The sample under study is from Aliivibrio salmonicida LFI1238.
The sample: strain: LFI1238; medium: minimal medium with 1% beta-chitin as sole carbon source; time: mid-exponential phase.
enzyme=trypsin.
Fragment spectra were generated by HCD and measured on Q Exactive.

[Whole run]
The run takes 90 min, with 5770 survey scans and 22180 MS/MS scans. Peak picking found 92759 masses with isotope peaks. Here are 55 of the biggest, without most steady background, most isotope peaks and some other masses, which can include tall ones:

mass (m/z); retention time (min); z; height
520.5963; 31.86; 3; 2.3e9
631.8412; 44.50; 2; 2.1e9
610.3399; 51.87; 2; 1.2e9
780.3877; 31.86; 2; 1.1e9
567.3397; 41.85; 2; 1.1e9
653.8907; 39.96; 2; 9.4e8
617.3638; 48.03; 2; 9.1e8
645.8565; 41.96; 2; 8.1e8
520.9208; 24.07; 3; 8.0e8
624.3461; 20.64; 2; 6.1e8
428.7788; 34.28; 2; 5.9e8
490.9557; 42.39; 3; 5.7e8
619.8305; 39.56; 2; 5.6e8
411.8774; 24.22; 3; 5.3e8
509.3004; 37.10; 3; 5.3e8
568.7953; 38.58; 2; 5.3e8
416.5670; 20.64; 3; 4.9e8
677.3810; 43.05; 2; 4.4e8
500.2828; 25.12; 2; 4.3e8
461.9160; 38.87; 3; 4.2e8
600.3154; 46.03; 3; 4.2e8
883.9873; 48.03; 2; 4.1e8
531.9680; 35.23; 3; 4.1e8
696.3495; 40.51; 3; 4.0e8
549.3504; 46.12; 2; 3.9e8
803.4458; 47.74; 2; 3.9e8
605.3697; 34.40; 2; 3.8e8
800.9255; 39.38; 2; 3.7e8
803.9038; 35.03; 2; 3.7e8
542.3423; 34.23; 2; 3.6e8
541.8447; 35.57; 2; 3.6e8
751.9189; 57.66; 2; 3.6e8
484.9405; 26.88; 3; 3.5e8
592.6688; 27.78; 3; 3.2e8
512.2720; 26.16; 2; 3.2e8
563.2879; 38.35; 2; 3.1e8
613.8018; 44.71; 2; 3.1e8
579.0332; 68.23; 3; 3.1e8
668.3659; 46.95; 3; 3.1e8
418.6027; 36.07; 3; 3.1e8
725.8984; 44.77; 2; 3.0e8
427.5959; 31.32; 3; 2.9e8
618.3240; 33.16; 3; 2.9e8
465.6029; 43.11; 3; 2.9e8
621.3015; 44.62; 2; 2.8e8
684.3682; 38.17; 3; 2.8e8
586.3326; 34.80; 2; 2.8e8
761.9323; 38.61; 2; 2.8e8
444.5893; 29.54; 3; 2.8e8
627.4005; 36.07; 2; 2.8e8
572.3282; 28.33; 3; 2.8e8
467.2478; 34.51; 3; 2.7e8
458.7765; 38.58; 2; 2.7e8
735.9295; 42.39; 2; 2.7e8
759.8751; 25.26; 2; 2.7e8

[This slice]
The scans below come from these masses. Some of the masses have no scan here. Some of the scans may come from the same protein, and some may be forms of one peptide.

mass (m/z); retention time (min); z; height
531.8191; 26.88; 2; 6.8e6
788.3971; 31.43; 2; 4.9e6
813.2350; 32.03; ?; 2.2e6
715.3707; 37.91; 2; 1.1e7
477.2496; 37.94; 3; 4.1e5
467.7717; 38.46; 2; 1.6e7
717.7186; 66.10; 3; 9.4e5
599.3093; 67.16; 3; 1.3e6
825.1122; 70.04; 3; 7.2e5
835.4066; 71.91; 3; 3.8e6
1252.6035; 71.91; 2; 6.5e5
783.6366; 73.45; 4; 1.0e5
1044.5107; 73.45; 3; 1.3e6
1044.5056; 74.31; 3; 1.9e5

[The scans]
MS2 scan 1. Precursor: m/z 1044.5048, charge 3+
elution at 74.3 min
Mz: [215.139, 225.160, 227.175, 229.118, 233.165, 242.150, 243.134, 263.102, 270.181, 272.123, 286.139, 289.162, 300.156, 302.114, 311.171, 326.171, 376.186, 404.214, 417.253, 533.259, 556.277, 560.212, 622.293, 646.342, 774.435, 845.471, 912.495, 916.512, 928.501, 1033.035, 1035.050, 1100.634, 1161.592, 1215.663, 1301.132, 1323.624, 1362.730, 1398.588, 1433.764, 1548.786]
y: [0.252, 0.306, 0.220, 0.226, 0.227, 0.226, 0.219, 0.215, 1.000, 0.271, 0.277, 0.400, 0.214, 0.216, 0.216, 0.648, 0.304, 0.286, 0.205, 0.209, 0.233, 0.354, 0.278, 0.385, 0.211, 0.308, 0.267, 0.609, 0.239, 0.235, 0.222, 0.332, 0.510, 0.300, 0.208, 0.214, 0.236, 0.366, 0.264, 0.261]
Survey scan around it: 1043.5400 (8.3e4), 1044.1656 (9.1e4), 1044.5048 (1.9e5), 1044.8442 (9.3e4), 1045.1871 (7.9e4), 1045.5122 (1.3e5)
Marked peaks: 404.214 is y4, 533.259 is y5 +E, 646.342 is y6 +L, 774.435 is y7 +K, 845.471 is y8 +A, 916.512 is y9 +A, 1100.634 is y11 +AI, 1215.663 is y12 +D, 1362.730 is y13 +F, 1433.764 is y14 +A, 1548.786 is y15 +D, 1033.035 is y20^2, 270.181 is b3 +GVL, 417.253 is b4 +F, 242.150 is int(GLA), 286.139 is int(DGL), 300.156 is int(DAI), 376.186 is int(LFD)
Suggested sequence: GVLFDSGEFDGLAFQDAFDAIAAKLEAEGK
ID confidence: 0.90
Lower-ranked matches: none

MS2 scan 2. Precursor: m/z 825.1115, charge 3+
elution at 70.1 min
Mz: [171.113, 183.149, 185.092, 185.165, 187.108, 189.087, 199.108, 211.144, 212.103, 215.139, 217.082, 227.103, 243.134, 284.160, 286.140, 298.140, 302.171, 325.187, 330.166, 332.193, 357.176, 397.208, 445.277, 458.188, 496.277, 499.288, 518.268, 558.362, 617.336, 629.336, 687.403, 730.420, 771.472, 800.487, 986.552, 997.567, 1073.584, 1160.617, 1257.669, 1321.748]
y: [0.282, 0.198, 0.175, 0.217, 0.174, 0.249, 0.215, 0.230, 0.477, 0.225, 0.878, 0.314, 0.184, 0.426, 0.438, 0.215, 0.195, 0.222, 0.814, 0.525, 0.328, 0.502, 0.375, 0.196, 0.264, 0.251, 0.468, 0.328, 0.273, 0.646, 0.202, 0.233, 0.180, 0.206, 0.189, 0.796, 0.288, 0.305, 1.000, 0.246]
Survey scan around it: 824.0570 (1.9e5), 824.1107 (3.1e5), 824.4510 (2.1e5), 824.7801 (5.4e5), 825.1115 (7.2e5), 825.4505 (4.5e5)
Marked peaks: 332.193 is y3 +GQK, 445.277 is y4 +L, 558.362 is y5 +L, 687.403 is y6 +E, 800.487 is y7 +I, 986.552 is y9 +GE, 1073.584 is y10 +S, 1160.617 is y11 +S, 1257.669 is y12 +P, 629.336 is y12^2, 189.087 is b2 +ST, 302.171 is b3 +L, 284.160 is b3-18, 286.140 is int(GLD), 357.176 is int(AGLD), 458.188 is int(PSSGE)
Suggested sequence: STLMTLLAGLDVPSSGEIELLGQK with an M+1 precursor
ID confidence: 0.90
Lower-ranked matches: none

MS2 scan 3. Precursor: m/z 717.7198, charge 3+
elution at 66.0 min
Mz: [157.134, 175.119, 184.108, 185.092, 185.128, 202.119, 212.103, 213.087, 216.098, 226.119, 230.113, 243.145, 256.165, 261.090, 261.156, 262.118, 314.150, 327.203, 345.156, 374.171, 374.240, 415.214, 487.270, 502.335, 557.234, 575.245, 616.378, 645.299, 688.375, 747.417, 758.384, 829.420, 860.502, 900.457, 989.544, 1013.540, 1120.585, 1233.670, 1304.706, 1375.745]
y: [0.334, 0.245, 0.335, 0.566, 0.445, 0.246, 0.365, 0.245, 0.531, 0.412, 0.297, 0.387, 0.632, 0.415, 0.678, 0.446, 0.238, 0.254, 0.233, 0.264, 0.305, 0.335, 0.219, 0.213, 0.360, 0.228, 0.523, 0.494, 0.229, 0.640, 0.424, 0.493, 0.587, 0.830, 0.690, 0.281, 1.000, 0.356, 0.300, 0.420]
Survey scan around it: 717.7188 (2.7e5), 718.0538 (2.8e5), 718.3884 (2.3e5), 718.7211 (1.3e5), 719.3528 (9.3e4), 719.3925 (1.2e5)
Marked peaks: 261.156 is y2 +NK, 374.240 is y3 +L, 502.335 is y4 +K, 616.378 is y5 +N, 747.417 is y6 +M, 860.502 is y7 +L, 989.544 is y8 +E, 1120.585 is y9 +M, 1233.670 is y10 +I, 1304.706 is y11 +A, 1375.745 is y12 +A, 688.375 is y12^2, 230.113 is b2 +QT, 243.145 is y2-18, 212.103 is b2-18, 213.087 is b2-17, 575.245 is b5-17, 645.299 is b6-18, 758.384 is b7-18, 829.420 is b8-18, 900.457 is b9-18, 1013.540 is b10-18, 202.119 is a2, 157.134 is int(AI-28), 185.128 is int(AI), 216.098 is int(NT), 256.165 is int(AIA), 261.090 is int(ME), 262.118 is int(FN), 327.203 is int(AIAA), 374.171 is int(IME), 487.270 is int(LMNK)
Suggested sequence: QTFNTAIAAIMELMNKLNK
ID confidence: 0.90
Lower-ranked matches: none

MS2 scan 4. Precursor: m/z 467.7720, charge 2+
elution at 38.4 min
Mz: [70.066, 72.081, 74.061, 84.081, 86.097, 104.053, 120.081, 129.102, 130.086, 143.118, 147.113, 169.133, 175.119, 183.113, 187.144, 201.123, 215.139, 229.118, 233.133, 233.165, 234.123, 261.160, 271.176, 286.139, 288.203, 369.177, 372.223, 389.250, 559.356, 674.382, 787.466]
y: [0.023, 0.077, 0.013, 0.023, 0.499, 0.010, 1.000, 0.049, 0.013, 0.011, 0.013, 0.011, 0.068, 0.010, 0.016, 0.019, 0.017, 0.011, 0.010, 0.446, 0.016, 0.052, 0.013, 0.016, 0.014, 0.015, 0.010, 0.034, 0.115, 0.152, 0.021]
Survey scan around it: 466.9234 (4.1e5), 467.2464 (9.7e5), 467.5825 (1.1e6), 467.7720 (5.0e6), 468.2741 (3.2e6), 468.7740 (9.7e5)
Marked peaks: 175.119 is y1 +R, 288.203 is y2 +I, 389.250 is y3 +T, 559.356 is y5 +GL, 674.382 is y6 +D, 787.466 is y7 +L, 261.160 is b2 +FL, 271.176 is y2-17, 372.223 is y3-17, 233.165 is a2, 187.144 is int(LT-28), 201.123 is int(LD-28), 215.139 is int(LT), 229.118 is int(LD), 286.139 is int(LDG), 74.061 is immonium T, 86.097 is immonium L/I, 120.081 is immonium F
Suggested sequence: FLDGLTIR
ID confidence: 0.99
Lower-ranked matches: none

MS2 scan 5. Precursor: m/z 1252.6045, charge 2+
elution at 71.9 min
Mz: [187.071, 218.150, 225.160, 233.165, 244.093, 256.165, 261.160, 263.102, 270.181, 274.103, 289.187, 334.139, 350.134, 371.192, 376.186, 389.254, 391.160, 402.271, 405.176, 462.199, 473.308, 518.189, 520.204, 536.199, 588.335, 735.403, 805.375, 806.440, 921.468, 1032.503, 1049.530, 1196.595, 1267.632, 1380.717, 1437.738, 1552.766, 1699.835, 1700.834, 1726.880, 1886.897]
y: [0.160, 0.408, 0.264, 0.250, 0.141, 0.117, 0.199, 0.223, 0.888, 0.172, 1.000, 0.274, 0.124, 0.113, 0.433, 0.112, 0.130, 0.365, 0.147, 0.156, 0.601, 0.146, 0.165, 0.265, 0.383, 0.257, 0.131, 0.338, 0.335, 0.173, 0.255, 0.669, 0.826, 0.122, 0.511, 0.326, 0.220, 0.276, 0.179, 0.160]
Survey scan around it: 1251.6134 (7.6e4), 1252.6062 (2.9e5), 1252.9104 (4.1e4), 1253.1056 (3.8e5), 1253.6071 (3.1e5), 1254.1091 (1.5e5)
Marked peaks: 218.150 is y2 +AK, 289.187 is y3 +A, 402.271 is y4 +I, 473.308 is y5 +A, 588.335 is y6 +D, 735.403 is y7 +F, 806.440 is y8 +A, 921.468 is y9 +D, 1049.530 is y10 +Q, 1196.595 is y11 +F, 1267.632 is y12 +A, 1380.717 is y13 +L, 1437.738 is y14 +G, 1552.766 is y15 +D, 1699.835 is y16 +F, 270.181 is b3 +GVL, 805.375 is b8, 1032.503 is y10-17, 187.071 is int(GE), 233.165 is int(LF-28), 244.093 is int(QD), 256.165 is int(AIA), 261.160 is int(LF), 263.102 is int(FD), 274.103 is int(SGE), 334.139 is int(GEF), 350.134 is int(FDS), 371.192 is int(DAIA), 376.186 is int(LFD), 391.160 is int(FQD), 405.176 is int(AFDA), 462.199 is int(AFQD), 1700.834 is y16 13C
Suggested sequence: GVLFDSGEFDGLAFQDAFDAIAAK
ID confidence: 0.99
Lower-ranked matches: none

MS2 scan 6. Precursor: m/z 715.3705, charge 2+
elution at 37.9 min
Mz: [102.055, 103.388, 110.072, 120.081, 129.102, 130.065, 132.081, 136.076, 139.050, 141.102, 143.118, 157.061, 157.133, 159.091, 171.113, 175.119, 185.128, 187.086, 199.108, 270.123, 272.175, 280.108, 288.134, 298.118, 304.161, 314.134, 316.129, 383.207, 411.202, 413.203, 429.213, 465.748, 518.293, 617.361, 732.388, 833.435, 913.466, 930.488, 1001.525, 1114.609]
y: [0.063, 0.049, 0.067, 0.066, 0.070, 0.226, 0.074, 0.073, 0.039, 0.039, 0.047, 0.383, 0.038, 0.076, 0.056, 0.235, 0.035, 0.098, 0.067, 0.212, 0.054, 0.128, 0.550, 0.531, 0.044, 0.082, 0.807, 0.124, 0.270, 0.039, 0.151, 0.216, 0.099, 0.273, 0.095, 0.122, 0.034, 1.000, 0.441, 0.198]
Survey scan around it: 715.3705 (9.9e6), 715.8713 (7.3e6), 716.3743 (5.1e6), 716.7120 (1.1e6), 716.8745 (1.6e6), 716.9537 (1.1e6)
Marked peaks: 175.119 is y1 +R, 304.161 is y2 +E, 518.293 is y4 +TI, 617.361 is y5 +V, 732.388 is y6 +D, 833.435 is y7 +T, 930.488 is y8 +P, 465.748 is y8^2, 1001.525 is y9 +A, 1114.609 is y10 +I, 316.129 is b2 +EW, 429.213 is b3 +I, 913.466 is y8-17, 298.118 is b2-18, 411.202 is b3-18, 102.055 is a1, 288.134 is a2, 157.133 is int(IA-28), 171.113 is int(PT-28), 185.128 is int(IA), 199.108 is int(PT), 314.134 is int(PTD), 413.203 is int(PTDV), 159.091 is immonium W
Suggested sequence: EWIAPTDVTIER
ID confidence: 0.99
Lower-ranked matches: none

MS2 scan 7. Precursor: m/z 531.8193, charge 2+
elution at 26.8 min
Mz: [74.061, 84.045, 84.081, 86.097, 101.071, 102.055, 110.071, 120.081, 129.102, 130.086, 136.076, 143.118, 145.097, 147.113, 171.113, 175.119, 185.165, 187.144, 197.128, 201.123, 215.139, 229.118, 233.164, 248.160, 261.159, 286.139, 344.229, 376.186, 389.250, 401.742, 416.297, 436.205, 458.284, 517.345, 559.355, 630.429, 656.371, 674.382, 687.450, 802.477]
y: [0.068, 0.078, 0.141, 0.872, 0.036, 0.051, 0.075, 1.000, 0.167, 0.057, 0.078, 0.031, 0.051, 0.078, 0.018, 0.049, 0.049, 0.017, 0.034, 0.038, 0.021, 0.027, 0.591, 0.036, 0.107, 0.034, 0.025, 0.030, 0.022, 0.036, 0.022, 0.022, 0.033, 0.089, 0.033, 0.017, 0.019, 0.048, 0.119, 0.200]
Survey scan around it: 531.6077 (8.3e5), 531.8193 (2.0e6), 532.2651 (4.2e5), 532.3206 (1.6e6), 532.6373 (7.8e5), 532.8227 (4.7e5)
Against scan 4, the neutral mass is about 128.09 Da heavier. Shared peaks include that scan's b2. Shifted by that mass: that scan's y2 to 416.297 (y3 here), y3 to 517.345 (y4 here), y5 to 687.450 (y6 here), y6 to 802.477 (y7 here).
Marked peaks: 147.113 is y1 +K, 416.297 is y3 +IR, 517.345 is y4 +T, 630.429 is y5 +L, 687.450 is y6 +G, 344.229 is y6^2, 802.477 is y7 +D, 401.742 is y7^2, 458.284 is y8^2 +L, 261.159 is b2 +FL, 376.186 is b3 +D, 129.102 is y1-18, 130.086 is y1-17, 233.164 is a2, 143.118 is int(GL-28), 171.113 is int(GL), 187.144 is int(LT-28), 197.128 is int(LT-18), 201.123 is int(LD-28), 215.139 is int(LT), 229.118 is int(LD), 286.139 is int(LDG), 74.061 is immonium T, 84.081 is immonium K-17, 86.097 is immonium L/I, 120.081 is immonium F
Suggested sequence: FLDGLTIRK
ID confidence: 0.99
Lower-ranked matches: none

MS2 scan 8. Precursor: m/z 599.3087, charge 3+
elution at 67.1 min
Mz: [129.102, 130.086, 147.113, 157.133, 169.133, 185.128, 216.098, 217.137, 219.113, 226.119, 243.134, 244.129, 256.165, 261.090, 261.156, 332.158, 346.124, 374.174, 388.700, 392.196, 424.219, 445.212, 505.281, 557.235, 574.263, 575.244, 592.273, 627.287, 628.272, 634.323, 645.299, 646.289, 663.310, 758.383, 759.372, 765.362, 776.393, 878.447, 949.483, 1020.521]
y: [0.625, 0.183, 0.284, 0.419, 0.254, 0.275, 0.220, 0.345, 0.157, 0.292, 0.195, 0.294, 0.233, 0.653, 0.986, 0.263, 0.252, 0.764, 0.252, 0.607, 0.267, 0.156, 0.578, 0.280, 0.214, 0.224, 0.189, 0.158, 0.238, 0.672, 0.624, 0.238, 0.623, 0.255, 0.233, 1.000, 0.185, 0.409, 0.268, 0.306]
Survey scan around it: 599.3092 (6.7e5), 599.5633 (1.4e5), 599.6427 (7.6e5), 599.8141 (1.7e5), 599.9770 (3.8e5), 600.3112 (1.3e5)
Against scan 3, this peptide measures about 355.23 Da lighter. Shared peaks include scan 3's y2. Shifted by that mass: scan 3's y7 to 505.281 (y4 here), y8 to 634.323 (y5 here), y9 to 765.362 (y6 here), y10 to 878.447 (y7 here), y11 to 949.483 (y8 here).
Marked peaks: 147.113 is y1 +K, 261.156 is y2 +N, 392.196 is y3 +M, 505.281 is y4 +L, 634.323 is y5 +E, 765.362 is y6 +M, 878.447 is y7 +I, 949.483 is y8 +A, 1020.521 is y9 +A, 592.273 is b5, 663.310 is b6 +A, 776.393 is b7 +I, 129.102 is y1-18, 130.086 is y1-17, 244.129 is y2-17, 574.263 is b5-18, 575.244 is b5-17, 645.299 is b6-18, 758.383 is b7-18, 759.372 is b7-17, 157.133 is int(AI-28), 185.128 is int(AI), 216.098 is int(NT), 243.134 is int(EL), 256.165 is int(AIA), 261.090 is int(ME), 374.174 is int(IME), 445.212 is int(AIME)
Suggested sequence: QTFNTAIAAIMELMNK
ID confidence: 0.99
Lower-ranked matches: none

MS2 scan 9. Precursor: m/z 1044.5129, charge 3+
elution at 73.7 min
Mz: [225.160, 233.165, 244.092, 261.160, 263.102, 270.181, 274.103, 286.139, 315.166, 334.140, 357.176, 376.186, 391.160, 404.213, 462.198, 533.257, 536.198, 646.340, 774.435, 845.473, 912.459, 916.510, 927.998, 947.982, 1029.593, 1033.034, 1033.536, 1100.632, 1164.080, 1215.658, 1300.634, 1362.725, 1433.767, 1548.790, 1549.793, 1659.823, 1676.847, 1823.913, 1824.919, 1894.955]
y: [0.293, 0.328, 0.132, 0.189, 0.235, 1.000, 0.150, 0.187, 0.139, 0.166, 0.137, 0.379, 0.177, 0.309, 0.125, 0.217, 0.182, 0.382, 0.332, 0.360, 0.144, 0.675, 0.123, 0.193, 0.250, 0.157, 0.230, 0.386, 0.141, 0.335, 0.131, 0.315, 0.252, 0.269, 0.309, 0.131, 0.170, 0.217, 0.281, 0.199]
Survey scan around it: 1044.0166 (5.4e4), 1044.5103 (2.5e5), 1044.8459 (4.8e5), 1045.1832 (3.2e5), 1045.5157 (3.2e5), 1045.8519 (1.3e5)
The same precursor as scan 1. Shared peaks include that scan's y8, y9, y11, y12, y13, y14, y15 and y20^2.
Marked peaks: 404.213 is y4, 533.257 is y5 +E, 646.340 is y6 +L, 774.435 is y7 +K, 845.473 is y8 +A, 916.510 is y9 +A, 1029.593 is y10 +I, 1100.632 is y11 +A, 1215.658 is y12 +D, 1362.725 is y13 +F, 1433.767 is y14 +A, 1548.790 is y15 +D, 1676.847 is y16 +Q, 1823.913 is y17 +F, 912.459 is y17^2, 1894.955 is y18 +A, 947.982 is y18^2, 1033.034 is y20^2 +GL, 1164.080 is y22^2 +FD, 1300.634 is y25^2 +SGE, 270.181 is b3 +GVL, 315.166 is y3-18, 1659.823 is y16-17, 233.165 is int(LF-28), 244.092 is int(QD), 261.160 is int(LF), 263.102 is int(FD), 274.103 is int(SGE), 286.139 is int(DGL), 334.140 is int(GEF), 357.176 is int(DGLA), 376.186 is int(LFD), 391.160 is int(FQD), 462.198 is int(AFQD), 1033.536 is y20^2 13C, 1549.793 is y15 13C, 1824.919 is y17 13C
Suggested sequence: GVLFDSGEFDGLAFQDAFDAIAAKLEAEGK
ID confidence: 0.99
Lower-ranked matches: none

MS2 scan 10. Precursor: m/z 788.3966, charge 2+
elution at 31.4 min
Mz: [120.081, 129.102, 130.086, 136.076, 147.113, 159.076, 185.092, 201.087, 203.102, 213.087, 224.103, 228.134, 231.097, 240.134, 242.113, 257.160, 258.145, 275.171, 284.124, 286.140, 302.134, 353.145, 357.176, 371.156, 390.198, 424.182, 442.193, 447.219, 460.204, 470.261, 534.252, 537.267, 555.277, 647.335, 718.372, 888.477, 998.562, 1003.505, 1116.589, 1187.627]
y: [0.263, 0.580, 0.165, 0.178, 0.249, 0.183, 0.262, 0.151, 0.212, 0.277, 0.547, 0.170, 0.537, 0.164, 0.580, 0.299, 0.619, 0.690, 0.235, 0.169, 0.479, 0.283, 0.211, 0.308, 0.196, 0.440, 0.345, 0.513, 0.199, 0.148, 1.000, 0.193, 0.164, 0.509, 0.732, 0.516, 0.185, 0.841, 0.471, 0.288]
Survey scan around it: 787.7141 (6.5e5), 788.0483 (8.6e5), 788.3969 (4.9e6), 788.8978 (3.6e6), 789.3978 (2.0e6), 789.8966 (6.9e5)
Marked peaks: 147.113 is y1 +K, 275.171 is y2 +Q, 390.198 is y3 +D, 447.219 is y4 +G, 534.252 is y5 +S, 647.335 is y6 +L, 718.372 is y7 +A, 888.477 is y9 +VA, 1003.505 is y10 +D, 1116.589 is y11 +L, 1187.627 is y12 +A, 159.076 is b2 +GT, 460.204 is b5 +TEA, 129.102 is y1-18, 130.086 is y1-17, 257.160 is y2-18, 258.145 is y2-17, 242.113 is b3-18, 371.156 is b4-18, 442.193 is b5-18, 555.277 is b6-18, 185.092 is int(TT-18), 201.087 is int(EA), 203.102 is int(TT), 213.087 is int(TE-18), 231.097 is int(TE), 284.124 is int(TEA-18), 286.140 is int(DVA), 302.134 is int(TEA), 357.176 is int(DVAA)
Suggested sequence: GTTEALDVAALSGDQK
ID confidence: 0.99
Lower-ranked matches: none

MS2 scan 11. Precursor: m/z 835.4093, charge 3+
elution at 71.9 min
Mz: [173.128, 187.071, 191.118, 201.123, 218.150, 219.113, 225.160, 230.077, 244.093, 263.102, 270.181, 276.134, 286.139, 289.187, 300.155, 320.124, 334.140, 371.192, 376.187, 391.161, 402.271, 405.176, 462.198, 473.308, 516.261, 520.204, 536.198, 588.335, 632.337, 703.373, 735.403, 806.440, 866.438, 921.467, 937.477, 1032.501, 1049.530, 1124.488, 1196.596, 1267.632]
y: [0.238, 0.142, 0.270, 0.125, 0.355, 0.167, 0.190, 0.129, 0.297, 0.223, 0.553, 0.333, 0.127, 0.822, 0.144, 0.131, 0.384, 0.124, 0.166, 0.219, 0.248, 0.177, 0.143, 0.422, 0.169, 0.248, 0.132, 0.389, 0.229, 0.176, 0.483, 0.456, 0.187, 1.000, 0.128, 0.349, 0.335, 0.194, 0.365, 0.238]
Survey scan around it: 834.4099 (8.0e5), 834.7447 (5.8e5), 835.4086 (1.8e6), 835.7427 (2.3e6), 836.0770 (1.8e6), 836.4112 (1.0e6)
The same neutral mass as scan 5, in a different charge state and at about the same time. The peaks in common include scan 5's y5, y6, y7, y8, y9, y10, y11 and y12.
Marked peaks: 218.150 is y2 +AK, 289.187 is y3 +A, 402.271 is y4 +I, 473.308 is y5 +A, 588.335 is y6 +D, 735.403 is y7 +F, 806.440 is y8 +A, 921.467 is y9 +D, 1049.530 is y10 +Q, 1196.596 is y11 +F, 1267.632 is y12 +A, 270.181 is b3 +GVL, 1124.488 is b11, 201.123 is y2-17, 1032.501 is y10-17, 516.261 is y10-18^2, 187.071 is int(GE), 191.118 is int(AF-28), 219.113 is int(AF), 244.093 is int(QD), 263.102 is int(FD), 276.134 is int(FQ), 286.139 is int(DGL), 300.155 is int(DAI), 320.124 is int(FDG), 334.140 is int(GEF), 371.192 is int(DAIA), 376.187 is int(LFD), 391.161 is int(FQD), 405.176 is int(AFDA), 462.198 is int(AFQD)
Suggested sequence: GVLFDSGEFDGLAFQDAFDAIAAK
ID confidence: 0.90
Lower-ranked matches: none
Probable second peptide in the scan: NDGALGVITDFTDIMAYAGNTAAAK (3+, m/z 834.07): 230.077 is b2, 632.337 is y7, 703.373 is y8, 866.438 is y9, 937.477 is y10

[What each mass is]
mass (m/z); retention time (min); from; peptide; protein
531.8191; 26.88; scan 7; FLDGLTIRK; leuS
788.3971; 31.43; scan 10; GTTEALDVAALSGDQK; leuS
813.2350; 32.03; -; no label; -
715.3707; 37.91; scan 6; EWIAPTDVTIER; leuS
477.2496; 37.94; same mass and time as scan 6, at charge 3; EWIAPTDVTIER; leuS
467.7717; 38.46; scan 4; FLDGLTIR; leuS
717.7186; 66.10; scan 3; QTFNTAIAAIMELMNKLNK; leuS
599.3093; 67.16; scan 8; QTFNTAIAAIMELMNK; leuS
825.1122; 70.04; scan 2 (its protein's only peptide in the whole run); STLMTLLAGLDVPSSGEIELLGQK with an M+1 precursor; ABC transporter ATP-binding protein (B6EQR2) (rests on one peptide)
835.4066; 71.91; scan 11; GVLFDSGEFDGLAFQDAFDAIAAK; leuS
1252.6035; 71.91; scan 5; GVLFDSGEFDGLAFQDAFDAIAAK; leuS
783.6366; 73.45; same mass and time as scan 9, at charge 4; GVLFDSGEFDGLAFQDAFDAIAAKLEAEGK; leuS
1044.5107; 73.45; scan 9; GVLFDSGEFDGLAFQDAFDAIAAKLEAEGK; leuS
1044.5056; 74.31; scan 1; GVLFDSGEFDGLAFQDAFDAIAAKLEAEGK; leuS

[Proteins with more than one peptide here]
- Scans 1, 3, 4, 5, 6, 7, 8, 9, 10 and 11: 8 peptides of Leucine--tRNA ligase (leuS, B6EIN2). These scans cover residues 379-408, 583-594, 683-698, 719-737 and 836-844 of its 858 residues.